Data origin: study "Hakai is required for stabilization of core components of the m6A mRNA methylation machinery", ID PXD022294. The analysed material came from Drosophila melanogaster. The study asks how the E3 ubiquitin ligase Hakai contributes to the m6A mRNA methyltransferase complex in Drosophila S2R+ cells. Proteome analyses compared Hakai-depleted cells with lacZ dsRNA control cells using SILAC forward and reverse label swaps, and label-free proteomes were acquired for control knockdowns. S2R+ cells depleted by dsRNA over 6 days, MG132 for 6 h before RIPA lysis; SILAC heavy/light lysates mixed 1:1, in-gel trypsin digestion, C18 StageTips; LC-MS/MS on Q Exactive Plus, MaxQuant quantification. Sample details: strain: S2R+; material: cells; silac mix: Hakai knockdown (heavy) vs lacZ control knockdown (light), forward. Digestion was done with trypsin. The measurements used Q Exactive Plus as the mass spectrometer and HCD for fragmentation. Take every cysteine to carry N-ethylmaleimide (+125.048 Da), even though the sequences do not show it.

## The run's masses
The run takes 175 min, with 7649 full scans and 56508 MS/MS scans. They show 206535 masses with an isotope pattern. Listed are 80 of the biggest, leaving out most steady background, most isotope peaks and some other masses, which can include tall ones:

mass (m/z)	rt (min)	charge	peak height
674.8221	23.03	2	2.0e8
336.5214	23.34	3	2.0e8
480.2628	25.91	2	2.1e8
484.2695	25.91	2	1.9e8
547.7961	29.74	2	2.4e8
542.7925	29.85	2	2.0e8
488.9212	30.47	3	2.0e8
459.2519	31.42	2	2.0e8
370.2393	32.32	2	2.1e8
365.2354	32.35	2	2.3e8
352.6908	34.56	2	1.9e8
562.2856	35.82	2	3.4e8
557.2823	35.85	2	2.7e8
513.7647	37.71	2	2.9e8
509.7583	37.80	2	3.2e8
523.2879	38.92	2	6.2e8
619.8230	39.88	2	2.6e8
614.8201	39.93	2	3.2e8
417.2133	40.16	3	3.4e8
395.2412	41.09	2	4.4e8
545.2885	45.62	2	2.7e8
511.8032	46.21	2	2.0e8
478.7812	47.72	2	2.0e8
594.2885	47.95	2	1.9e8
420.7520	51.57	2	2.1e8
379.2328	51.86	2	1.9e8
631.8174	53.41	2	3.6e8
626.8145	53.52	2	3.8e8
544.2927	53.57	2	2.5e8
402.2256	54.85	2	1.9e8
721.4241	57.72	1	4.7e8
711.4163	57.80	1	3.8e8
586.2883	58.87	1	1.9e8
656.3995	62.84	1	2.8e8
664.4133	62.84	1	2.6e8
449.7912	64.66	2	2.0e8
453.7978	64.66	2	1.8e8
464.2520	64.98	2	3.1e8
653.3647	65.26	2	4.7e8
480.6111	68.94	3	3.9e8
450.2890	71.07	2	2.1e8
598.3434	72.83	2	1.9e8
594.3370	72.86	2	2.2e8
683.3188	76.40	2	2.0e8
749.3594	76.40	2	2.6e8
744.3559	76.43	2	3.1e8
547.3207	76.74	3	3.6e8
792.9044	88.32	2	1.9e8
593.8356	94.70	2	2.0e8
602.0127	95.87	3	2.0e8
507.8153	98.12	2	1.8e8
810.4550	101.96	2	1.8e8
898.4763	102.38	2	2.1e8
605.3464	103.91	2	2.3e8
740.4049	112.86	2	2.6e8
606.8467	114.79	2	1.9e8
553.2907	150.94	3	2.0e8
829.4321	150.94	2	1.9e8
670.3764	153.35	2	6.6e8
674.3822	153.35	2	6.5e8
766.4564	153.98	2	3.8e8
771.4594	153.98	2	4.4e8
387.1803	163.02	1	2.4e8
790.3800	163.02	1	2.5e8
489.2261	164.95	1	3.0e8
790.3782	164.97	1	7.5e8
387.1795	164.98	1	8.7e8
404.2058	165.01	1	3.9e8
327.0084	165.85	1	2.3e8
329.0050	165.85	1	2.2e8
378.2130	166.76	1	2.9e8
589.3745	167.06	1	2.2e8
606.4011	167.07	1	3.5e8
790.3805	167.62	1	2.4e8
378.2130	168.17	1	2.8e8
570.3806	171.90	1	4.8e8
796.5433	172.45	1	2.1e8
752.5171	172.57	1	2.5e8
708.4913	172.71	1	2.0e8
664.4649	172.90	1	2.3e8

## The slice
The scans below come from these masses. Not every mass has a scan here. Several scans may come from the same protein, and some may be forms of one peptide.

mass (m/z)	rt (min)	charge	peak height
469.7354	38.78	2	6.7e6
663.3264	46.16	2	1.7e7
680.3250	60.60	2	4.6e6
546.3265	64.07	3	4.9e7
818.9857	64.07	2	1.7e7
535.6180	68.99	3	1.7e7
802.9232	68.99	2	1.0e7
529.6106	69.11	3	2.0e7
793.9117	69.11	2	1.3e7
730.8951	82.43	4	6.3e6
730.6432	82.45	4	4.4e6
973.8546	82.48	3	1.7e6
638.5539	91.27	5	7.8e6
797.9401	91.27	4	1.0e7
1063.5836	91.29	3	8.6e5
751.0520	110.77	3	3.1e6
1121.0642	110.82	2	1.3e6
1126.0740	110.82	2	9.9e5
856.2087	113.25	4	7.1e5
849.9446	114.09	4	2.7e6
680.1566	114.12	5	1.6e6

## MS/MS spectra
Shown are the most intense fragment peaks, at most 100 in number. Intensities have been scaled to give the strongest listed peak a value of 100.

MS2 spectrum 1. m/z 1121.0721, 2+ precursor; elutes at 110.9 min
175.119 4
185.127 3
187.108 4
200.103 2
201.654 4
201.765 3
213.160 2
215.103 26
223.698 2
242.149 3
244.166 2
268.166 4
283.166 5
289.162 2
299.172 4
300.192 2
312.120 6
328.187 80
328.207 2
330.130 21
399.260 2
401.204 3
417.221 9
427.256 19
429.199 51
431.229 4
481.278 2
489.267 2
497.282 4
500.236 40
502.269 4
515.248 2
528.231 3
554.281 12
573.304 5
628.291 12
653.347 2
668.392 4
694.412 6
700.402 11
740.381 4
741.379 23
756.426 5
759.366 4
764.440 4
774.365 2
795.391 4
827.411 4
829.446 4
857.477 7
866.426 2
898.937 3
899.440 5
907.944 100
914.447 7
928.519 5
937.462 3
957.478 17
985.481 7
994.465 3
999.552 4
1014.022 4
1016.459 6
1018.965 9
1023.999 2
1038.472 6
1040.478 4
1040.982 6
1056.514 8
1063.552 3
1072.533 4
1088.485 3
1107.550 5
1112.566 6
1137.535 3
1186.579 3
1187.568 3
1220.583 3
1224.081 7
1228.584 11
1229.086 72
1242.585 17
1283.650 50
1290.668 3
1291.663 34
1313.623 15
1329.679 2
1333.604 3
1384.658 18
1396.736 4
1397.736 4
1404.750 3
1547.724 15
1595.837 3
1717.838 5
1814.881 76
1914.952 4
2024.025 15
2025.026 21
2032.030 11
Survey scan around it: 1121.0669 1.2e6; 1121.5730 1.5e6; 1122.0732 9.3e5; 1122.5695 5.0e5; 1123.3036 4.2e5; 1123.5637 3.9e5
Interpreted peaks: 175.119 y1 +R; 289.162 y2 +N; 417.221 y4 +GA; 554.281 y5 +H; 653.347 y6 +V; 740.381 y7 +S; 827.411 y8 +S; 914.447 y9 +S; 985.481 y10 +A; 1056.514 y11 +A; 1242.585 y13 +GE; 1313.623 y14 +A; 1384.658 y15 +A; 1547.724 y16 +Y; 774.365 y16(2+); 1717.838 y18 +GL; 1814.881 y19 +P; 907.944 y19(2+); 957.478 y20(2+) +V; 1014.022 y21(2+) +I; 1063.552 y22(2+) +V; 215.103 b2 +DV; 328.187 b3 +I; 427.256 b4 +V; 694.412 b7 +PGL; 857.477 b8 +Y; 928.519 b9 +A; 999.552 b10 +A; 898.937 y19-H2O(2+); 187.108 a2; 300.192 a3; 399.260 a4; 200.103 internal-AAG; 213.160 internal-VI; 268.166 internal-PGL; 431.229 internal-PGLY; 502.269 internal-PGLYA; 573.304 internal-PGLYAA; 899.440 y19-H2O(2+) M+1
Assignment: DVIVPGLYAAGEAASSSVHGANR (confidence 0.99)
Source protein: Succinate dehydrogenase [ubiquinone] flavoprotein subunit, mitochondrial (SdhA, Q94523)

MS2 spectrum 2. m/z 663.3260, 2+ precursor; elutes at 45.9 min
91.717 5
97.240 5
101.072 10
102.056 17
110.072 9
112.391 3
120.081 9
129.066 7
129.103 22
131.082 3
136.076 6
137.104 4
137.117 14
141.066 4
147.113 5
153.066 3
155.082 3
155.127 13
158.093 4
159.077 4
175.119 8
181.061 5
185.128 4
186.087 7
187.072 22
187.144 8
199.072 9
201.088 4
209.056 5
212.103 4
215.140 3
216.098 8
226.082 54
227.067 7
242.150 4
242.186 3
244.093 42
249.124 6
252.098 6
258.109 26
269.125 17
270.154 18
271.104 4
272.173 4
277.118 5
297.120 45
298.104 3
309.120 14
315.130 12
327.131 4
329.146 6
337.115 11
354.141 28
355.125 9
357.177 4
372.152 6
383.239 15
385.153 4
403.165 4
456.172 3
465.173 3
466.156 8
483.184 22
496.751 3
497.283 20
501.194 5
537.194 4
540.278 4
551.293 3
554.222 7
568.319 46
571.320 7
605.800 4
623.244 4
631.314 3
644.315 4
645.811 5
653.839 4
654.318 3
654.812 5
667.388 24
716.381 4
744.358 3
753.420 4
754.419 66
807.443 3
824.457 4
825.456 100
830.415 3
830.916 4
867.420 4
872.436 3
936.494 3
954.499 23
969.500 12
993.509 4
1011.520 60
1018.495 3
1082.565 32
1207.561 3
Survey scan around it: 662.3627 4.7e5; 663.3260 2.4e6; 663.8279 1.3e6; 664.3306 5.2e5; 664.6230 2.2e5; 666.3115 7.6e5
Interpreted peaks: 155.127 y1 +K[Label:13C(6)15N(2)]; 270.154 y2 +D; 383.239 y3 +L; 497.283 y4 +N; 568.319 y5 +A; 667.388 y6 +V; 754.419 y7 +S; 825.456 y8 +A; 954.499 y9 +E; 1011.520 y10 +G; 1082.565 y11 +A; 244.093 b2 +EN; 315.130 b3 +A; 372.152 b4 +G; 501.194 b5 +E; 137.117 y1-H2O; 551.293 y5-NH3; 807.443 y8-H2O; 936.494 y9-H2O; 993.509 y10-H2O; 226.082 b2-H2O; 227.067 b2-NH3; 297.120 b3-H2O; 298.104 b3-NH3; 354.141 b4-H2O; 355.125 b4-NH3; 483.184 b5-H2O; 554.222 b6-H2O; 102.056 a1; 216.098 a2; 654.318 precursor-H2O(2+); 654.812 precursor-NH3(2+); 101.072 internal-AG-CO; 129.066 internal-AG; 131.082 internal-AS-CO; 141.066 internal-AS-H2O; 158.093 internal-NA-CO; 159.077 internal-AS; 186.087 internal-NA; 187.072 internal-GE; 201.088 internal-EA; 258.109 internal-AGE; 329.146 internal-AGEA
Assignment: ENAGEASVANLDK[Label:13C(6)15N(2)] (confidence 0.99)
Source protein: Succinate dehydrogenase [ubiquinone] flavoprotein subunit, mitochondrial (SdhA, Q94523)

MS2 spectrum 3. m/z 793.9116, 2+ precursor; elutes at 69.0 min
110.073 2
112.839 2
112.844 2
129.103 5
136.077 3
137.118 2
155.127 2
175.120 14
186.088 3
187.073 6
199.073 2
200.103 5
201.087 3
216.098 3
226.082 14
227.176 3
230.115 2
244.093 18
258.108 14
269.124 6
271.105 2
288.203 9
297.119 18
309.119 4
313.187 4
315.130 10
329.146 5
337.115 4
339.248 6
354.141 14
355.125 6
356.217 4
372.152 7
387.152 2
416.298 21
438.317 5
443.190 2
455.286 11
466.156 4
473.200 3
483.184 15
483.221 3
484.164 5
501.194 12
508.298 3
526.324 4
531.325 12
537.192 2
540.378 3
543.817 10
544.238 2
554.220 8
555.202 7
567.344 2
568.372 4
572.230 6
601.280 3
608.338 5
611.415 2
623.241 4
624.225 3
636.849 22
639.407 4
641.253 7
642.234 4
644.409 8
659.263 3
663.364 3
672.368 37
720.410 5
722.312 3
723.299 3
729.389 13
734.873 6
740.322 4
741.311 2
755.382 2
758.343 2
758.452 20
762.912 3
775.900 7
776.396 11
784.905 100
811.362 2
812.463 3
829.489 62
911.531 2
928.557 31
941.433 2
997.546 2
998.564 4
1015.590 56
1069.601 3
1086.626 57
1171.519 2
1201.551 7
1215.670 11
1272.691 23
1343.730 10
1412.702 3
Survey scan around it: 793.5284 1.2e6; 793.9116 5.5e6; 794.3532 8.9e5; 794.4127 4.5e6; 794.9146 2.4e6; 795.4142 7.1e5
Compared with scan 2, the neutral mass is about 261.17 Da heavier. The peaks in common include that scan's b2, b3, b4 and b5. Moved by the same mass: that scan's y1 to 416.298 (y3 here), y2 to 531.325 (y4 here), y3 to 644.409 (y5 here), y4 to 758.452 (y6 here), y5 to 829.489 (y7 here).
Interpreted peaks: 175.120 y1 +R; 288.203 y2 +L; 416.298 y3 +K; 531.325 y4 +D; 644.409 y5 +L; 758.452 y6 +N; 829.489 y7 +A; 928.557 y8 +V; 1015.590 y9 +S; 508.298 y9(2+); 1086.626 y10 +A; 543.817 y10(2+); 1215.670 y11 +E; 608.338 y11(2+); 1272.691 y12 +G; 636.849 y12(2+); 1343.730 y13 +A; 672.368 y13(2+); 729.389 y14(2+) +N; 244.093 b2 +EN; 315.130 b3 +A; 372.152 b4 +G; 501.194 b5 +E; 572.230 b6 +A; 659.263 b7 +S; 1171.519 b12; 1412.702 b14 +KL; 812.463 y7-NH3; 911.531 y8-NH3; 998.564 y9-NH3; 1069.601 y10-NH3; 663.364 y13-H2O(2+); 226.082 b2-H2O; 297.119 b3-H2O; 354.141 b4-H2O; 355.125 b4-NH3; 483.184 b5-H2O; 484.164 b5-NH3; 554.220 b6-H2O; 555.202 b6-NH3; 641.253 b7-H2O; 642.234 b7-NH3; 740.322 b8-H2O; 741.311 b8-NH3; 811.362 b9-H2O; 216.098 a2; 473.200 a5; 544.238 a6; 784.905 precursor-H2O(2+); 186.088 internal-NA; 187.073 internal-GE; 201.087 internal-EA; 258.108 internal-AGE; 329.146 internal-AGEA
Assignment: ENAGEASVANLDKLR (confidence 0.99)
Source protein: Succinate dehydrogenase [ubiquinone] flavoprotein subunit, mitochondrial (SdhA, Q94523)

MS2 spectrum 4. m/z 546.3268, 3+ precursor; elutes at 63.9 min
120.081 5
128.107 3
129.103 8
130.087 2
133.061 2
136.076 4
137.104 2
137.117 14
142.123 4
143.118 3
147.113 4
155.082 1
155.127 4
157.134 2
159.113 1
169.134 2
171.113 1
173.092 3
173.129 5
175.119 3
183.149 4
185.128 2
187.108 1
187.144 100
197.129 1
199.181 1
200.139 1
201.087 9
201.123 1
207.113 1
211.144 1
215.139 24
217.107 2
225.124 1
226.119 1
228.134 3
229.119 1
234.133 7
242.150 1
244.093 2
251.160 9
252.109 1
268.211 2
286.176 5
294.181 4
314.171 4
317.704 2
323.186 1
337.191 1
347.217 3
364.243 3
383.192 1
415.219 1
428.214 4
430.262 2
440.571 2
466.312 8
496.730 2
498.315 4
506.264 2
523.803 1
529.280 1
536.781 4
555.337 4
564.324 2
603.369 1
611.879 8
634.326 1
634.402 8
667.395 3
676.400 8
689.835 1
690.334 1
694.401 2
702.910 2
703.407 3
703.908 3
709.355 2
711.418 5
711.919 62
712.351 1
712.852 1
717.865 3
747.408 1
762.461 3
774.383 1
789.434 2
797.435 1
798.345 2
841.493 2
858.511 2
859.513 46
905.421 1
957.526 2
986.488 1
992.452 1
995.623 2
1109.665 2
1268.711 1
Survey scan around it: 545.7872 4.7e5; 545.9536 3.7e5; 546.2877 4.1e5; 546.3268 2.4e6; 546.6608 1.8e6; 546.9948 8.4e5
Interpreted peaks: 155.127 y1 +K[Label:13C(6)15N(2)]; 268.211 y2 +L; 466.312 y4 +PT; 634.402 y6 +PA; 317.704 y6(2+); 762.461 y8 +GA; 859.513 y9 +P; 430.262 y9(2+); 995.623 y10 +K[Label:13C(6)15N(2)]; 498.315 y10(2+); 1109.665 y11 +N; 555.337 y11(2+); 611.879 y12(2+) +L; 676.400 y13(2+) +E; 711.919 y14(2+) +A; 215.139 b2 +TI; 286.176 b3 +A; 415.219 b4 +E; 1268.711 b13; 137.117 y1-H2O; 603.369 y12-NH3(2+); 667.395 y13-H2O(2+); 702.910 y14-H2O(2+); 703.407 y14-NH3(2+); 197.129 b2-H2O; 187.144 a2; 155.082 internal-PG; 157.134 internal-IA-CO; 173.092 internal-AE-CO; 185.128 internal-IA; 200.139 internal-LN-CO; 201.087 internal-AE; 226.119 internal-PGA; 228.134 internal-LN; 251.160 internal-NK[Label:13C(6)15N(2)]; 314.171 internal-IAE; 364.243 internal-LNK[Label:13C(6)15N(2)]; 428.214 internal-AELN; 703.908 y14-NH3(2+) M+1
Assignment: TIAELNK[Label:13C(6)15N(2)]PGAPAPTLK[Label:13C(6)15N(2)] (confidence 0.99)
Source protein: Succinate dehydrogenase [ubiquinone] flavoprotein subunit, mitochondrial (SdhA, Q94523)

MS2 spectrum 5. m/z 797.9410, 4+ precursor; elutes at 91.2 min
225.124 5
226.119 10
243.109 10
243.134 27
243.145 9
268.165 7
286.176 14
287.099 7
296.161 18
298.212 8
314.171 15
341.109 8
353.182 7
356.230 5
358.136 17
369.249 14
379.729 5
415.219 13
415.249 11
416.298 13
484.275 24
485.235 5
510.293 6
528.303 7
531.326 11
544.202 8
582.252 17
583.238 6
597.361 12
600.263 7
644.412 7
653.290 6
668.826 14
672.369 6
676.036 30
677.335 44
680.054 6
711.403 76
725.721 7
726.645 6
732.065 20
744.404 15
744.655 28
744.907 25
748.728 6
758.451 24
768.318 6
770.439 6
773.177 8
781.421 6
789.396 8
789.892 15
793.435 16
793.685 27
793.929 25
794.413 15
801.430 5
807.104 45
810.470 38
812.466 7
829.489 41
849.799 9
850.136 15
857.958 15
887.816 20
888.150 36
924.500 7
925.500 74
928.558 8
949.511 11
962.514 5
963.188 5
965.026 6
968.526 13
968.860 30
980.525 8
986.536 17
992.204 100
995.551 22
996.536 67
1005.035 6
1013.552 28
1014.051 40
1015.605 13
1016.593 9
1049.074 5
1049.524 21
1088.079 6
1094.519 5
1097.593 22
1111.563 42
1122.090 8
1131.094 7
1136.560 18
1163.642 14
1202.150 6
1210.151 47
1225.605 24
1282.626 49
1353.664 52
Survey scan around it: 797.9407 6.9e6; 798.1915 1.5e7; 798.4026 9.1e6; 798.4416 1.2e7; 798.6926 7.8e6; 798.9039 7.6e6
Against scan 3, this peptide measures about 1601.93 Da heavier. The peaks in common include scan 3's y3, y4, y5, y6, y7, y8 and y13(2+).
Interpreted peaks: 416.298 y3 +KLR; 531.326 y4 +D; 644.412 y5 +L; 758.451 y6 +N; 379.729 y6(2+); 829.489 y7 +A; 415.249 y7(2+); 928.558 y8 +V; 672.369 y13(2+); 857.958 y16(2+) +KEN; 965.026 y18(2+) +TL; 1013.552 y19(2+) +P; 676.036 y19(3+); 1049.074 y20(2+) +A; 1097.593 y21(2+) +P; 732.065 y21(3+); 1210.151 y24(2+) +PGA; 807.104 y24(3+); 849.799 y25(3+) +K; 887.816 y26(3+) +N; 968.526 y28(3+) +EL; 726.645 y28(4+); 992.204 y29(3+) +A; 744.404 y29(4+); 286.176 b3 +TIA; 415.219 b4 +E; 528.303 b5 +L; 770.439 b7 +NK; 995.551 b10 +PGA; 1163.642 b12 +PA; 1131.094 b23(2+); 812.466 y7-NH3; 1005.035 y19-NH3(2+); 268.165 b3-H2O; 510.293 b5-H2O; 1122.090 b23-H2O(2+); 793.435 precursor-H2O(4+); 793.685 precursor-NH3(4+); 225.124 internal-EL-H2O; 226.119 internal-PGA; 243.109 internal-NAG; 243.134 internal-EL; 243.145 internal-NK; 296.161 internal-IAE-H2O; 314.171 internal-IAE; 356.230 internal-LNK; 744.655 y29(4+) M+1; 744.907 y29(4+) M+2; 793.929 precursor-NH3(4+) M+1; 850.136 y25(3+) M+1; 888.150 y26(3+) M+1; 968.860 y28(3+) M+1; 1014.051 y19(2+) M+1
Assignment: TIAELNKPGAPAPTLKENAGEASVANLDKLR (confidence 0.99)
Source protein: Succinate dehydrogenase [ubiquinone] flavoprotein subunit, mitochondrial (SdhA, Q94523)

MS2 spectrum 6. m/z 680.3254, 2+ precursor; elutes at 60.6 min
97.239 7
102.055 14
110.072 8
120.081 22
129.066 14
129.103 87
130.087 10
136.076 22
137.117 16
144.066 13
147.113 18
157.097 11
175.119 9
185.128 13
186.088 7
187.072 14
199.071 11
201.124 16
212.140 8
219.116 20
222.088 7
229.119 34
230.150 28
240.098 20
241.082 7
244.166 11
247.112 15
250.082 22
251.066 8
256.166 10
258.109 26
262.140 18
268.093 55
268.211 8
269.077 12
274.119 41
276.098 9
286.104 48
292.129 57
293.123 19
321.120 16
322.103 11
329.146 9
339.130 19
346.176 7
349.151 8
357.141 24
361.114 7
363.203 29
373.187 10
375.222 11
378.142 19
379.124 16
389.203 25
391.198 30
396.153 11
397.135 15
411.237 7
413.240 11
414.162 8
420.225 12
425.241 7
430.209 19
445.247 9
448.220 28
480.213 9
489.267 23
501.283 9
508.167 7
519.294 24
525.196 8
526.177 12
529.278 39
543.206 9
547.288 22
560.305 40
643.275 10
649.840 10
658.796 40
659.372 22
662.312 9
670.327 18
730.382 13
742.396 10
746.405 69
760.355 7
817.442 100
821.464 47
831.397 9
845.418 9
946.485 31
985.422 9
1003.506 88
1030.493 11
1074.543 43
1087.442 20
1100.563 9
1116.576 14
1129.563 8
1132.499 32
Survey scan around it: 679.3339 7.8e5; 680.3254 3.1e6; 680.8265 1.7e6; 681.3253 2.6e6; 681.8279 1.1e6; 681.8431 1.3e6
Interpreted peaks: 147.113 y1 +K; 262.140 y2 +D; 375.222 y3 +L; 489.267 y4 +N; 560.305 y5 +A; 659.372 y6 +V; 746.405 y7 +S; 817.442 y8 +A; 946.485 y9 +E; 1003.506 y10 +G; 1074.543 y11 +A; 286.104 b2 +[Acetyl]-EN; 357.141 b3 +A; 414.162 b4 +G; 543.206 b5 +E; 985.422 b10; 129.103 y1-H2O; 130.087 y1-NH3; 268.093 b2-H2O; 269.077 b2-NH3; 339.130 b3-H2O; 396.153 b4-H2O; 397.135 b4-NH3; 525.196 b5-H2O; 526.177 b5-NH3; 144.066 a1; 258.109 a2; 329.146 a3; 102.055 imm E
Assignment: [Acetyl]-ENAGEASVANLDK (confidence 0.45)
Source protein: Succinate dehydrogenase [ubiquinone] flavoprotein subunit, mitochondrial (SdhA, Q94523), if the peptide is right

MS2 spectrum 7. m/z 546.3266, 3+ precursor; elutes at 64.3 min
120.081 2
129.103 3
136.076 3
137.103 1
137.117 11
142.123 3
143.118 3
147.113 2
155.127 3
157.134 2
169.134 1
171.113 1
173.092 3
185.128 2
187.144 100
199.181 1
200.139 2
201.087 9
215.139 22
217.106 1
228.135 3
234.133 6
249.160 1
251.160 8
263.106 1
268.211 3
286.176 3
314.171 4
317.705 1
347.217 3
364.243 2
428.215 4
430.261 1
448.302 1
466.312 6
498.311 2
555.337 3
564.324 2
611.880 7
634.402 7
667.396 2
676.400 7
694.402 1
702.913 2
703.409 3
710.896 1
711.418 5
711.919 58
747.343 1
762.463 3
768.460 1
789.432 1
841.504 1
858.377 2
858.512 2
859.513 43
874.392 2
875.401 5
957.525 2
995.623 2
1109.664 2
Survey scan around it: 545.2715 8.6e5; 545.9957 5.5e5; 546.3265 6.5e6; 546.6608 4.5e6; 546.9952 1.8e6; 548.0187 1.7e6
Same precursor as scan 4 and at about the same time. Shared peaks include scan 4's y9(2+), y10, y10(2+), y11, y11(2+), y12(2+), y13(2+) and y14(2+).
Interpreted peaks: 155.127 y1 +K[Label:13C(6)15N(2)]; 268.211 y2 +L; 466.312 y4 +PT; 634.402 y6 +PA; 317.705 y6(2+); 762.463 y8 +GA; 859.513 y9 +P; 430.261 y9(2+); 995.623 y10 +K[Label:13C(6)15N(2)]; 498.311 y10(2+); 1109.664 y11 +N; 555.337 y11(2+); 611.880 y12(2+) +L; 676.400 y13(2+) +E; 711.919 y14(2+) +A; 768.460 y15(2+) +I; 215.139 b2 +TI; 286.176 b3 +A; 137.117 y1-H2O; 448.302 y4-H2O; 841.504 y9-H2O; 667.396 y13-H2O(2+); 702.913 y14-H2O(2+); 703.409 y14-NH3(2+); 187.144 a2; 157.134 internal-IA-CO; 173.092 internal-AE-CO; 185.128 internal-IA; 200.139 internal-LN-CO; 201.087 internal-AE; 228.135 internal-LN; 251.160 internal-NK[Label:13C(6)15N(2)]; 314.171 internal-IAE; 364.243 internal-LNK[Label:13C(6)15N(2)]; 428.215 internal-AELN
Assignment: TIAELNK[Label:13C(6)15N(2)]PGAPAPTLK[Label:13C(6)15N(2)] (confidence 0.99)
Source protein: Succinate dehydrogenase [ubiquinone] flavoprotein subunit, mitochondrial (SdhA, Q94523)

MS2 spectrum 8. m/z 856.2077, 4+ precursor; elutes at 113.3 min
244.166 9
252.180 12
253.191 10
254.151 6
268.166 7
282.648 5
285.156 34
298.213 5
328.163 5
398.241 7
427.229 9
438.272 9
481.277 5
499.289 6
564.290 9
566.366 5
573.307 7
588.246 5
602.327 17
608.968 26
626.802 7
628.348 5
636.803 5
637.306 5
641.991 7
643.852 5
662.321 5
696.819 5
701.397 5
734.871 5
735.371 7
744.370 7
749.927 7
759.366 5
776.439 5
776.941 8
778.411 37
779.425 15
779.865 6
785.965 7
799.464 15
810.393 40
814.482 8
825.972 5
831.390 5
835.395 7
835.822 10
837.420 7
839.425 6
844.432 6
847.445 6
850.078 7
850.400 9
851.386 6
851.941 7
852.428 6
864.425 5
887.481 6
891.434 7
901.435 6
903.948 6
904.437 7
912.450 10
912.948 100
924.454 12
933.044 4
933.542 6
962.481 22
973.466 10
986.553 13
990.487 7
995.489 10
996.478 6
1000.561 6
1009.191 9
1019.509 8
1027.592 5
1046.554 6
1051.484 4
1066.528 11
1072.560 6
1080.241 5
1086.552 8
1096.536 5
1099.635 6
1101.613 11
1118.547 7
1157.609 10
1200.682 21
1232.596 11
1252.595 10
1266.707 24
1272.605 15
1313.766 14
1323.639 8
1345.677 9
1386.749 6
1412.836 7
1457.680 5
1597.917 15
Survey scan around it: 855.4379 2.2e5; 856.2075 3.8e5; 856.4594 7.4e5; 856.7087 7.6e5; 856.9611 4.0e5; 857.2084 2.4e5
Interpreted peaks: 427.229 y4; 564.290 y5 +H; 282.648 y5(2+); 837.420 y8 +SSV; 924.454 y9 +S; 995.489 y10 +A; 1066.528 y11 +A; 1252.595 y13 +GE; 626.802 y13(2+); 1323.639 y14 +A; 662.321 y14(2+); 864.425 y18(2+); 912.948 y19(2+) +P; 608.968 y19(3+); 962.481 y20(2+) +V; 641.991 y20(3+); 1046.554 y31(3+); 285.156 b3 +GQV; 398.241 b4 +I; 499.289 b5 +T; 643.852 b12(2+); 749.927 b14(2+) +VI; 1597.917 b15 +V; 799.464 b15(2+); 933.044 b18(2+) +PGL; 903.948 y19-H2O(2+); 904.437 y19-NH3(2+); 481.277 b5-H2O; 851.941 precursor-NH3(4+); 254.151 internal-VPG; 268.166 internal-PGL; 573.307 internal-PGLYAA; 933.542 b18(2+) M+1
Assignment: GQVITIDK[Label:13C(6)15N(2)]DGK[Label:13C(6)15N(2)]DVIVPGLYAAGEAASSSVHGANR[Label:13C(6)15N(4)] (confidence 0.90)
Source protein: Succinate dehydrogenase [ubiquinone] flavoprotein subunit, mitochondrial (SdhA, Q94523)

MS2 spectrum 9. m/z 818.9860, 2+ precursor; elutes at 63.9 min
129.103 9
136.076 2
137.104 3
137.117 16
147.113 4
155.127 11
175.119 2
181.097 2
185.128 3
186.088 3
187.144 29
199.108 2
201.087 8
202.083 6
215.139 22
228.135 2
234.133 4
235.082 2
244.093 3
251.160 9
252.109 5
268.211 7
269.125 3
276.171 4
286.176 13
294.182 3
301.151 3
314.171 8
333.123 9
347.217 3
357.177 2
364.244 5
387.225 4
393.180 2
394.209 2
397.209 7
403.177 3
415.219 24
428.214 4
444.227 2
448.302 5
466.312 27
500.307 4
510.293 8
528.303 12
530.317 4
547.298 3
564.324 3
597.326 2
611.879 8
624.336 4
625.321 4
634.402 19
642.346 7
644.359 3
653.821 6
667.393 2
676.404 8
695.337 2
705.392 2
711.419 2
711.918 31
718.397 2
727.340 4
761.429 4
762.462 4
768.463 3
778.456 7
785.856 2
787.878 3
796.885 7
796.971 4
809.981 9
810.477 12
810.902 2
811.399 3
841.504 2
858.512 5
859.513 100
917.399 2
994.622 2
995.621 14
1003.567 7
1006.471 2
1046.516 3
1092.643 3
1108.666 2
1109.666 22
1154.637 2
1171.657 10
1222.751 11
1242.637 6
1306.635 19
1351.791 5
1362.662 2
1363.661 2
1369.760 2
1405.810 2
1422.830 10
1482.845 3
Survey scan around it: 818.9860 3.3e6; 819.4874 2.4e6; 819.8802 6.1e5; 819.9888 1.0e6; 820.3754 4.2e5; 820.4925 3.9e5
Same neutral mass as scan 7, in a different charge state and at about the same time. The peaks in common include that scan's y8, y9, y10, y11, y12(2+), y13(2+), y14(2+) and y15(2+).
Interpreted peaks: 155.127 y1 +K[Label:13C(6)15N(2)]; 268.211 y2 +L; 466.312 y4 +PT; 634.402 y6 +PA; 762.462 y8 +GA; 859.513 y9 +P; 995.621 y10 +K[Label:13C(6)15N(2)]; 1109.666 y11 +N; 1222.751 y12 +L; 611.879 y12(2+); 1351.791 y13 +E; 676.404 y13(2+); 1422.830 y14 +A; 711.918 y14(2+); 768.463 y15(2+) +I; 215.139 b2 +TI; 286.176 b3 +A; 415.219 b4 +E; 528.303 b5 +L; 642.346 b6 +N; 778.456 b7 +K[Label:13C(6)15N(2)]; 1003.567 b10 +PGA; 1171.657 b12 +PA; 1369.760 b14 +PT; 1482.845 b15 +L; 137.117 y1-H2O; 448.302 y4-H2O; 841.504 y9-H2O; 1092.643 y11-NH3; 667.393 y13-H2O(2+); 1405.810 y14-NH3; 397.209 b4-H2O; 510.293 b5-H2O; 624.336 b6-H2O; 625.321 b6-NH3; 761.429 b7-NH3; 1154.637 b12-NH3; 187.144 a2; 387.225 a4; 500.307 a5; 809.981 precursor-H2O(2+); 810.477 precursor-NH3(2+); 181.097 internal-PT-H2O; 185.128 internal-IA; 199.108 internal-PT; 201.087 internal-AE; 228.135 internal-LN; 251.160 internal-NK[Label:13C(6)15N(2)]; 314.171 internal-IAE; 357.177 internal-ELN; 364.244 internal-LNK[Label:13C(6)15N(2)]; 394.209 internal-PGAPA; 428.214 internal-AELN
Assignment: TIAELNK[Label:13C(6)15N(2)]PGAPAPTLK[Label:13C(6)15N(2)] (confidence 0.99)
Source protein: Succinate dehydrogenase [ubiquinone] flavoprotein subunit, mitochondrial (SdhA, Q94523)

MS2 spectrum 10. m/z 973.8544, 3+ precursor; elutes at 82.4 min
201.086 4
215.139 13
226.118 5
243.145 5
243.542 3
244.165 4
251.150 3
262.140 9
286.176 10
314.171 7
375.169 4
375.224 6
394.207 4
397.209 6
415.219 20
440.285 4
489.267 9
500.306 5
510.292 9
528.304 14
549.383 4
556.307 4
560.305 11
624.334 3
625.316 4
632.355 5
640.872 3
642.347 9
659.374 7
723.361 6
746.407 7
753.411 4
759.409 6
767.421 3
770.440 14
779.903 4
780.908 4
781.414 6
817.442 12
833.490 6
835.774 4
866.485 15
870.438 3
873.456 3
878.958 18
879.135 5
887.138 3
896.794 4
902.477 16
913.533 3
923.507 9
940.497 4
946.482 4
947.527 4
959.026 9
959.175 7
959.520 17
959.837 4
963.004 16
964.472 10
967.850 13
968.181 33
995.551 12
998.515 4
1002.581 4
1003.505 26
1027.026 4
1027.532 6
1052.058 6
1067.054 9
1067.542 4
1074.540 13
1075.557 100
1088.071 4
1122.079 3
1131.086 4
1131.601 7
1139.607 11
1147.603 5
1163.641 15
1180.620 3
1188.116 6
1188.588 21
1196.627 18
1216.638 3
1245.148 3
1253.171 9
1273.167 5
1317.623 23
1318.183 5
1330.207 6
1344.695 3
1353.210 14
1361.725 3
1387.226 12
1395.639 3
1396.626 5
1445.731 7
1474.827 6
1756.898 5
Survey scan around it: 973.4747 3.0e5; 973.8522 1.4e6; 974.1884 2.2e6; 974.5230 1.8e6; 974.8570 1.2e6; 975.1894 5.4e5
Relative to scan 5, the neutral mass is about 269.19 Da lighter. Recurring here: that scan's b3, b4, b5, b7, b10, b12 and b23(2+). Moved by the same mass: that scan's y4 to 262.140 (y2 here), y5 to 375.224 (y3 here), y6 to 489.267 (y4 here), y7 to 560.305 (y5 here), y8 to 659.374 (y6 here).
Interpreted peaks: 262.140 y2 +DK; 375.224 y3 +L; 489.267 y4 +N; 560.305 y5 +A; 659.374 y6 +V; 746.407 y7 +S; 817.442 y8 +A; 946.482 y9 +E; 1003.505 y10 +G; 1074.540 y11 +A; 1188.588 y12 +N; 1317.623 y13 +E; 1445.731 y14 +K; 723.361 y14(2+); 779.903 y15(2+) +L; 1756.898 y17 +PT; 878.958 y17(2+); 963.004 y19(2+) +PA; 998.515 y20(2+) +A; 1027.026 y21(2+) +G; 1075.557 y22(2+) +P; 1139.607 y23(2+) +K; 1196.627 y24(2+) +N; 1253.171 y25(2+) +L; 1353.210 y27(2+) +AE; 902.477 y27(3+); 215.139 b2 +TI; 286.176 b3 +A; 415.219 b4 +E; 528.304 b5 +L; 642.347 b6 +N; 770.440 b7 +K; 995.551 b10 +PGA; 1163.641 b12 +PA; 1474.827 b15 +PTL; 866.485 b17(2+) +KE; 923.507 b18(2+) +N; 959.026 b19(2+) +A; 1052.058 b21(2+) +GE; 1131.086 b23(2+) +AS; 1180.620 b24(2+) +V; 1273.167 b26(2+) +AN; 1387.226 b28(2+) +LD; 870.438 y17-NH3(2+); 1067.054 y22-NH3(2+); 1188.116 y24-NH3(2+); 397.209 b4-H2O; 510.292 b5-H2O; 624.334 b6-H2O; 625.316 b6-NH3; 753.411 b7-NH3; 1122.079 b23-H2O(2+); 500.306 a5; 967.850 precursor-H2O(3+); 968.181 precursor-NH3(3+); 201.086 internal-AE; 226.118 internal-PGA; 243.145 internal-NK; 314.171 internal-IAE; 394.207 internal-PGAPA; 440.285 internal-PTLK; 959.520 b19(2+) M+1; 1027.532 y21(2+) M+1
Assignment: TIAELNKPGAPAPTLKENAGEASVANLDK (confidence 0.99)
Source protein: Succinate dehydrogenase [ubiquinone] flavoprotein subunit, mitochondrial (SdhA, Q94523)

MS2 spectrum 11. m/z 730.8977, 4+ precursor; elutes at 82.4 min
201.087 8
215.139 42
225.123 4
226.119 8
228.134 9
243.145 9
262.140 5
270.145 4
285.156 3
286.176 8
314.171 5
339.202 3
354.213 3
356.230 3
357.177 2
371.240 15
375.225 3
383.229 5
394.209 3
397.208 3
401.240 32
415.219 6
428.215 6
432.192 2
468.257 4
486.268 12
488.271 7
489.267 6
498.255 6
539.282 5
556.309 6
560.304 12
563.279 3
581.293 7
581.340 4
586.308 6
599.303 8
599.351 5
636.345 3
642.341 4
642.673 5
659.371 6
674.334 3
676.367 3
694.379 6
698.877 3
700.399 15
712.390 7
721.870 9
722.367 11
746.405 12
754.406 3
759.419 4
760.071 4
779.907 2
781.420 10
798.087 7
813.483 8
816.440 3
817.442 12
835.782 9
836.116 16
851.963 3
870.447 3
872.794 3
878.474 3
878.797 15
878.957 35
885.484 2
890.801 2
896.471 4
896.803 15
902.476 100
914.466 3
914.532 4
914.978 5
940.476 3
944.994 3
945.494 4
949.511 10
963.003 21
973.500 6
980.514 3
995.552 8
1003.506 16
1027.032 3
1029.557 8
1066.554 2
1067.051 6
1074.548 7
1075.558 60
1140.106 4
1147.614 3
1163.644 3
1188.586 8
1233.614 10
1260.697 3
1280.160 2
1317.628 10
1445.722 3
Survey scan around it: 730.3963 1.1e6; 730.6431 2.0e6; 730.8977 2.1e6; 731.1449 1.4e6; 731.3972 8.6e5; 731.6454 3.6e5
Interpreted peaks: 262.140 y2 +DK; 375.225 y3 +L; 489.267 y4 +N; 560.304 y5 +A; 659.371 y6 +V; 746.405 y7 +S; 817.442 y8 +A; 1003.506 y10 +GE; 1074.548 y11 +A; 1188.586 y12 +N; 1317.628 y13 +E; 1445.722 y14 +K; 779.907 y15(2+) +L; 878.957 y17(2+) +PT; 586.308 y17(3+); 963.003 y19(2+) +PA; 1027.032 y21(2+) +GA; 1075.558 y22(2+) +P; 760.071 y23(3+) +K; 798.087 y24(3+) +N; 835.782 y25(3+) +L; 878.797 y26(3+) +E; 902.476 y27(3+) +A; 215.139 b2 +TI; 286.176 b3 +A; 415.219 b4 +E; 642.341 b6 +LN; 995.552 b10; 1163.644 b12 +PA; 1260.697 b13 +P; 870.447 y17-NH3(2+); 1066.554 y22-H2O(2+); 1067.051 y22-NH3(2+); 397.208 b4-H2O; 201.087 internal-AE; 226.119 internal-PGA; 228.134 internal-LN; 243.145 internal-NK; 270.145 internal-APT; 285.156 internal-VAN; 314.171 internal-IAE; 354.213 internal-KPGA; 356.230 internal-LNK; 357.177 internal-ELN; 383.229 internal-APTL; 394.209 internal-PGAPA; 428.215 internal-AELN; 836.116 y25(3+) M+1
Assignment: TIAELNKPGAPAPTLKENAGEASVANLDK with an M+1 precursor (confidence 0.90)
Source protein: Succinate dehydrogenase [ubiquinone] flavoprotein subunit, mitochondrial (SdhA, Q94523)

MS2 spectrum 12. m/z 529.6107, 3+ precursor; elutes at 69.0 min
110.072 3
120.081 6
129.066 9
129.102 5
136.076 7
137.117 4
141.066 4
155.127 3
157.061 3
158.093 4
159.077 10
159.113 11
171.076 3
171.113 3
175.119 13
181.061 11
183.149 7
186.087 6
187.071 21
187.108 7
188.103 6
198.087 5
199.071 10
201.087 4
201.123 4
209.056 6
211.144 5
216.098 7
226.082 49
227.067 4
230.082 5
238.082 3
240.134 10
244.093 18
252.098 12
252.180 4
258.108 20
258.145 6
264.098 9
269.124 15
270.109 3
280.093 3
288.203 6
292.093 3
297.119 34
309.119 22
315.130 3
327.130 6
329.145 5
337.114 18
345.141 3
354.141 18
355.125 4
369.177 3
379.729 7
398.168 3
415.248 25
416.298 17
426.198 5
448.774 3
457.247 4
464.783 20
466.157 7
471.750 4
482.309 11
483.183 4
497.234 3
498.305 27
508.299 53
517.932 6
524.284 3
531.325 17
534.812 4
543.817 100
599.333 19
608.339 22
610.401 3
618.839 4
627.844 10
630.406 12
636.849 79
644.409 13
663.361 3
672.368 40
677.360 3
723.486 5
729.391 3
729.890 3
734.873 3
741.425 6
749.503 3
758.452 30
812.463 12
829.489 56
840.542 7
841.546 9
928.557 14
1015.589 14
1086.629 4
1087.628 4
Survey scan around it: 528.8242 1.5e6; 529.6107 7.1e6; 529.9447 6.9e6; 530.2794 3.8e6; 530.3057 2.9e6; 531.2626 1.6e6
The same neutral mass as scan 3, at another charge and at about the same time. Recurring here: scan 3's y9, y9(2+), y10, y10(2+), y11(2+), y12(2+), y13(2+) and y14(2+).
Interpreted peaks: 175.119 y1 +R; 288.203 y2 +L; 416.298 y3 +K; 531.325 y4 +D; 644.409 y5 +L; 758.452 y6 +N; 379.729 y6(2+); 829.489 y7 +A; 415.248 y7(2+); 928.557 y8 +V; 464.783 y8(2+); 1015.589 y9 +S; 508.299 y9(2+); 1086.629 y10 +A; 543.817 y10(2+); 608.339 y11(2+) +E; 636.849 y12(2+) +G; 672.368 y13(2+) +A; 729.391 y14(2+) +N; 244.093 b2 +EN; 315.130 b3 +A; 158.093 y1-NH3; 741.425 y6-NH3; 812.463 y7-NH3; 534.812 y10-H2O(2+); 599.333 y11-H2O(2+); 627.844 y12-H2O(2+); 663.361 y13-H2O(2+); 226.082 b2-H2O; 227.067 b2-NH3; 297.119 b3-H2O; 354.141 b4-H2O; 355.125 b4-NH3; 483.183 b5-H2O; 216.098 a2; 129.066 internal-AG; 141.066 internal-AS-H2O; 159.077 internal-AS; 159.113 internal-SV-CO; 171.113 internal-VA; 186.087 internal-NA; 187.071 internal-GE; 187.108 internal-SV; 201.087 internal-EA; 240.134 internal-ASV-H2O; 258.108 internal-AGE; 258.145 internal-ASV; 329.145 internal-AGEA; 345.141 internal-GEAS; 729.890 y14(2+) M+1; 1087.628 y10 M+1
Assignment: ENAGEASVANLDKLR (confidence 0.99)
Source protein: Succinate dehydrogenase [ubiquinone] flavoprotein subunit, mitochondrial (SdhA, Q94523)

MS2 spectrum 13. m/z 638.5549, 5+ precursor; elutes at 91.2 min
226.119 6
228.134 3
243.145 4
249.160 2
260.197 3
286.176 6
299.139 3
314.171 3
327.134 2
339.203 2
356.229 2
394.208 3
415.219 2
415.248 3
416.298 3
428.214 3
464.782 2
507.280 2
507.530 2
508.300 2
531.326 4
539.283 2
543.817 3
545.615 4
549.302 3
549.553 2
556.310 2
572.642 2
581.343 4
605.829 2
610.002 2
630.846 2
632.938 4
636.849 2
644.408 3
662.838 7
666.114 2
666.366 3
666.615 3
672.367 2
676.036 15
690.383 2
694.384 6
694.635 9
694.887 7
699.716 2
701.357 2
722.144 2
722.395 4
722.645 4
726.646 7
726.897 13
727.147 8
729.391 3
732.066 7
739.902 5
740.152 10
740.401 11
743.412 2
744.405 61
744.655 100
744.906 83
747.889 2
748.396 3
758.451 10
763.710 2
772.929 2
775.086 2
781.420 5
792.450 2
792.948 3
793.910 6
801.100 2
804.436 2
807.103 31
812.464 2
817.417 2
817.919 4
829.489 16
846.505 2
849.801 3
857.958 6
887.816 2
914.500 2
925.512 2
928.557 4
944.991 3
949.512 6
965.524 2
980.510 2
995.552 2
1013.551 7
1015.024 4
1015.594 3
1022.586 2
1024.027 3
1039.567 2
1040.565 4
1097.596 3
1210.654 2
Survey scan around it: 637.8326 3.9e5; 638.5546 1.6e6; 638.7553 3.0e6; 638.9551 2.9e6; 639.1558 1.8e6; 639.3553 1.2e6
Same neutral mass as scan 5, at another charge and at about the same time. Shared peaks include that scan's y16(2+), y19(2+), y19(3+), y21(2+), y21(3+), y24(3+), y25(3+) and y26(3+).
Interpreted peaks: 416.298 y3 +KLR; 531.326 y4 +D; 644.408 y5 +L; 758.451 y6 +N; 829.489 y7 +A; 415.248 y7(2+); 928.557 y8 +V; 464.782 y8(2+); 1015.594 y9 +S; 508.300 y9(2+); 339.203 y9(3+); 543.817 y10(2+) +A; 636.849 y12(2+) +GE; 672.367 y13(2+) +A; 729.391 y14(2+) +N; 793.910 y15(2+) +E; 857.958 y16(2+) +K; 914.500 y17(2+) +L; 610.002 y17(3+); 1013.551 y19(2+) +PT; 676.036 y19(3+); 699.716 y20(3+) +A; 1097.596 y21(2+) +P; 732.066 y21(3+); 807.103 y24(3+) +PGA; 849.801 y25(3+) +K; 887.816 y26(3+) +N; 925.512 y27(3+) +L; 286.176 b3 +TIA; 415.219 b4 +E; 995.552 b10; 630.846 b13(2+) +PAP; 812.464 y7-NH3; 1040.565 y20-NH3(2+); 226.119 internal-PGA; 314.171 internal-IAE; 356.229 internal-LNK; 394.208 internal-PGAPA; 428.214 internal-AELN
Assignment: TIAELNKPGAPAPTLKENAGEASVANLDKLR (confidence 0.99)
Source protein: Succinate dehydrogenase [ubiquinone] flavoprotein subunit, mitochondrial (SdhA, Q94523)

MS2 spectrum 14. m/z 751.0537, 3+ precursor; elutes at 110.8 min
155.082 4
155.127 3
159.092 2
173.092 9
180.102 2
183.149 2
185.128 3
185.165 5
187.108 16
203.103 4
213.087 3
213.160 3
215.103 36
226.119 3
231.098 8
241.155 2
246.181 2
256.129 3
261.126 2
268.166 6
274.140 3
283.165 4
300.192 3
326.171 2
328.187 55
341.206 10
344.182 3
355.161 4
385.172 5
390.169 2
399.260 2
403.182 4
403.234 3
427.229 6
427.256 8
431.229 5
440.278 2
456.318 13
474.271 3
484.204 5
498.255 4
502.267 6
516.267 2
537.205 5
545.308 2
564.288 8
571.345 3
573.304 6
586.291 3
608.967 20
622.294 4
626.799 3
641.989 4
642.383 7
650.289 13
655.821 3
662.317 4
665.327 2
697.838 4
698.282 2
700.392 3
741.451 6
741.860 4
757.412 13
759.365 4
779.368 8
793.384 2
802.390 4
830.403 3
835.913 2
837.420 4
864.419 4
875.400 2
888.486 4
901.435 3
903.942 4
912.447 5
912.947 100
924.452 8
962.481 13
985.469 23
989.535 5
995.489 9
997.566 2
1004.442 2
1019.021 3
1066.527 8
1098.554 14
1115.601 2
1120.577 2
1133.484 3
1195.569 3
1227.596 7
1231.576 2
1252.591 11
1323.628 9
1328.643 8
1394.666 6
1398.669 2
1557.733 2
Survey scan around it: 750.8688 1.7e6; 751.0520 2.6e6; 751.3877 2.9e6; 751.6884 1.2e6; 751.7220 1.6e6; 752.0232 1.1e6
Compared with scan 1, the neutral mass is about 10.01 Da heavier. The peaks in common include scan 1's b2, b3 and b4. Shifted by that mass: that scan's y1 to 185.128, y4 to 427.229, y5 to 564.288, y8 to 837.420, y9 to 924.452.
Interpreted peaks: 185.128 y1 +R[Label:13C(6)15N(4)]; 427.229 y4 +GAN; 564.288 y5 +H; 837.420 y8 +SSV; 924.452 y9 +S; 995.489 y10 +A; 1066.527 y11 +A; 1195.569 y12 +E; 1252.591 y13 +G; 626.799 y13(2+); 1323.628 y14 +A; 662.317 y14(2+); 1394.666 y15 +A; 697.838 y15(2+); 1557.733 y16 +Y; 779.368 y16(2+); 835.913 y17(2+) +L; 864.419 y18(2+) +G; 962.481 y20(2+) +VP; 641.989 y20(3+); 1019.021 y21(2+) +I; 215.103 b2 +DV; 328.187 b3 +I; 427.256 b4 +V; 187.108 a2; 300.192 a3; 399.260 a4; 155.082 internal-PG; 185.165 internal-VI-CO; 213.160 internal-VI; 256.129 internal-SSV-H2O; 268.166 internal-PGL; 274.140 internal-SSV; 431.229 internal-PGLY; 502.267 internal-PGLYA; 573.304 internal-PGLYAA
Assignment: DVIVPGLYAAGEAASSSVHGANR[Label:13C(6)15N(4)] (confidence 0.99)
Source protein: Succinate dehydrogenase [ubiquinone] flavoprotein subunit, mitochondrial (SdhA, Q94523)

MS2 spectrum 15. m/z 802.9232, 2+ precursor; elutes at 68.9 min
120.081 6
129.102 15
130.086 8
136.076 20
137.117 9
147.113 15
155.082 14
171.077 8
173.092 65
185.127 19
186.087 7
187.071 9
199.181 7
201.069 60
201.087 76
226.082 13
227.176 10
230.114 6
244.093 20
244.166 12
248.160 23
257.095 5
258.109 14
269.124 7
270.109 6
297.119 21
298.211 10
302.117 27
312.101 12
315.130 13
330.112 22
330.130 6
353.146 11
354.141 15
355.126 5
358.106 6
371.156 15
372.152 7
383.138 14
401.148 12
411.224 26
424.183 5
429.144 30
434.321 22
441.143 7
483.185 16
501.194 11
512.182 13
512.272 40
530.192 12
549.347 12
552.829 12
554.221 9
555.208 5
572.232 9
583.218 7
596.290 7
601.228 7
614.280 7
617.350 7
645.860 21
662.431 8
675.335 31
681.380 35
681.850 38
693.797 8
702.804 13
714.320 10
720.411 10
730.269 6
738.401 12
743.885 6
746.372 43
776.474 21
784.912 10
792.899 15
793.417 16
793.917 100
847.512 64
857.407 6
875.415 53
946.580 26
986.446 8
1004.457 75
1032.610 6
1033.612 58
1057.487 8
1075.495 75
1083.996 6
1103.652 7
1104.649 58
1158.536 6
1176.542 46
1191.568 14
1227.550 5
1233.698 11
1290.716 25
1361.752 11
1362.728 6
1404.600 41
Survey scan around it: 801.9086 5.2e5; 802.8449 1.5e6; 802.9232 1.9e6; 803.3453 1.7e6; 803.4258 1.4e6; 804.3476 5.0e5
Compared with scan 12, the neutral mass is about 18.02 Da heavier. Shared peaks include that scan's b2 and b3. Moved by the same mass: scan 12's y3 to 434.321, y4 to 549.347, y5 to 662.431, y6 to 776.474, y7 to 847.512.
Interpreted peaks: 185.127 y1 +R[Label:13C(6)15N(4)]; 298.211 y2 +L; 434.321 y3 +K[Label:13C(6)15N(2)]; 549.347 y4 +D; 662.431 y5 +L; 776.474 y6 +N; 847.512 y7 +A; 946.580 y8 +V; 1033.612 y9 +S; 1104.649 y10 +A; 552.829 y10(2+); 1233.698 y11 +E; 617.350 y11(2+); 1290.716 y12 +G; 645.860 y12(2+); 1361.752 y13 +A; 681.380 y13(2+); 738.401 y14(2+) +N; 244.093 b2 +EN; 315.130 b3 +A; 372.152 b4 +G; 501.194 b5 +E; 572.232 b6 +A; 226.082 b2-H2O; 297.119 b3-H2O; 354.141 b4-H2O; 355.126 b4-NH3; 483.185 b5-H2O; 554.221 b6-H2O; 555.208 b6-NH3; 793.917 precursor-H2O(2+); 258.109 internal-AGE
Assignment: ENAGEASVANLDK[Label:13C(6)15N(2)]LR[Label:13C(6)15N(4)] (confidence 0.99)
Source protein: Succinate dehydrogenase [ubiquinone] flavoprotein subunit, mitochondrial (SdhA, Q94523)

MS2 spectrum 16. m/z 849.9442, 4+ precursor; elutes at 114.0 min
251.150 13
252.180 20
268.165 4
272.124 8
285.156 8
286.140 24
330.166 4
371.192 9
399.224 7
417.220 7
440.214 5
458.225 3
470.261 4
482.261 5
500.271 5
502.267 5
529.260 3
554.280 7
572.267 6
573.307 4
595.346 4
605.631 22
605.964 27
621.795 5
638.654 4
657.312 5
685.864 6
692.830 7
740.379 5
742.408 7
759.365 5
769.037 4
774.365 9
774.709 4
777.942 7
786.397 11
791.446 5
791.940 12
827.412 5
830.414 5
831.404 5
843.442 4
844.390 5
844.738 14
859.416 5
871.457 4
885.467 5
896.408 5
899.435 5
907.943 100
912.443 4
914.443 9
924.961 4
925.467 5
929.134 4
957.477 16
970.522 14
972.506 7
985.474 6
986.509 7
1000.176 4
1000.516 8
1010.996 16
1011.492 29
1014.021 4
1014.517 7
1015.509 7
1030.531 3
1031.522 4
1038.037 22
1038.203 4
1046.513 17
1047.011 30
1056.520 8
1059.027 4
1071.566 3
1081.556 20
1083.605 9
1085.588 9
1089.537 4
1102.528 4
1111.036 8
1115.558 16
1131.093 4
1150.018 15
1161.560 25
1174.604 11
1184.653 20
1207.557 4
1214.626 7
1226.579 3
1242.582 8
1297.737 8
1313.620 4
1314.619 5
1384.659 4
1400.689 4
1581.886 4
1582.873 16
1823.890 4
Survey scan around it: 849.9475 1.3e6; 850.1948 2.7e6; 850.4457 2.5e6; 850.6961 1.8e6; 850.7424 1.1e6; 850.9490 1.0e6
Compared with scan 1, the neutral mass is about 1155.62 Da heavier. Shared peaks include that scan's y11, y13, y14, y15, y16(2+), y19(2+), y20(2+) and y21(2+). Shifted by that mass: scan 1's b4 to 1582.873 (b15 here).
Interpreted peaks: 417.220 y4; 554.280 y5 +H; 740.379 y7 +SV; 827.412 y8 +S; 914.443 y9 +S; 985.474 y10 +A; 1056.520 y11 +A; 1242.582 y13 +GE; 621.795 y13(2+); 1313.620 y14 +A; 657.312 y14(2+); 1384.659 y15 +A; 692.830 y15(2+); 774.365 y16(2+) +Y; 859.416 y18(2+) +GL; 907.943 y19(2+) +P; 605.631 y19(3+); 957.477 y20(2+) +V; 638.654 y20(3+); 1014.021 y21(2+) +I; 1000.176 y30(3+); 286.140 b3 +GQ[Deamidated]V; 399.224 b4 +I; 500.271 b5 +T; 685.864 b13(2+); 742.408 b14(2+) +I; 1582.873 b15 +V; 791.940 b15(2+); 899.435 y19-NH3(2+); 482.261 b5-H2O; 595.346 b6-H2O; 1011.492 b10-NH3; 268.165 internal-PGL; 272.124 internal-EAA; 330.166 internal-TID; 502.267 internal-PGLYA; 573.307 internal-PGLYAA; 605.964 y19(3+) M+1; 1000.516 y30(3+) M+1; 1014.517 y21(2+) M+1; 1314.619 y14 M+1
Assignment: GQ[Deamidated]VITIDKDGKDVIVPGLYAAGEAASSSVHGANR (confidence 0.95)
Source protein: Succinate dehydrogenase [ubiquinone] flavoprotein subunit, mitochondrial (SdhA, Q94523)

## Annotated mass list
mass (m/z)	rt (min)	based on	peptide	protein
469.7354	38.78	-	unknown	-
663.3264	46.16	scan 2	ENAGEASVANLDK[Label:13C(6)15N(2)]	SdhA
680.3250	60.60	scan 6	[Acetyl]-ENAGEASVANLDK (only a guess)	SdhA, if the peptide is right
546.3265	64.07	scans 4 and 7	TIAELNK[Label:13C(6)15N(2)]PGAPAPTLK[Label:13C(6)15N(2)]	SdhA
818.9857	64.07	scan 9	TIAELNK[Label:13C(6)15N(2)]PGAPAPTLK[Label:13C(6)15N(2)]	SdhA
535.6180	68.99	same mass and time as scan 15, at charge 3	ENAGEASVANLDK[Label:13C(6)15N(2)]LR[Label:13C(6)15N(4)]	SdhA
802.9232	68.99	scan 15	ENAGEASVANLDK[Label:13C(6)15N(2)]LR[Label:13C(6)15N(4)]	SdhA
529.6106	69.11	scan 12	ENAGEASVANLDKLR	SdhA
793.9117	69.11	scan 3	ENAGEASVANLDKLR	SdhA
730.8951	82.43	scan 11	TIAELNKPGAPAPTLKENAGEASVANLDK with an M+1 precursor	SdhA
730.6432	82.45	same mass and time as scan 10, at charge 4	TIAELNKPGAPAPTLKENAGEASVANLDK	SdhA
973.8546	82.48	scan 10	TIAELNKPGAPAPTLKENAGEASVANLDK	SdhA
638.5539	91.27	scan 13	TIAELNKPGAPAPTLKENAGEASVANLDKLR	SdhA
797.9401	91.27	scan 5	TIAELNKPGAPAPTLKENAGEASVANLDKLR	SdhA
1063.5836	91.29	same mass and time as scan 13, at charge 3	TIAELNKPGAPAPTLKENAGEASVANLDKLR	SdhA
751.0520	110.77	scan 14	DVIVPGLYAAGEAASSSVHGANR[Label:13C(6)15N(4)]	SdhA
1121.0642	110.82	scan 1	DVIVPGLYAAGEAASSSVHGANR	SdhA
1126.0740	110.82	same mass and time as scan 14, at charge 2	DVIVPGLYAAGEAASSSVHGANR[Label:13C(6)15N(4)]	SdhA
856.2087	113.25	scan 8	GQVITIDK[Label:13C(6)15N(2)]DGK[Label:13C(6)15N(2)]DVIVPGLYAAGEAASSSVHGANR[Label:13C(6)15N(4)]	SdhA
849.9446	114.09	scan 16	GQ[Deamidated]VITIDKDGKDVIVPGLYAAGEAASSSVHGANR	SdhA
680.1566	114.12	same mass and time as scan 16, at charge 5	GQ[Deamidated]VITIDKDGKDVIVPGLYAAGEAASSSVHGANR	SdhA

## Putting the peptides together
- Scans 1, 2, 3, 4, 5, 7, 8, 9, 10, 11, 12, 13, 14, 15 and 16: 7 peptides of Succinate dehydrogenase [ubiquinone] flavoprotein subunit, mitochondrial (SdhA, Q94523). These scans cover residues 416-449 and 468-498 of its 661 residues. Scan 6 may belong here too.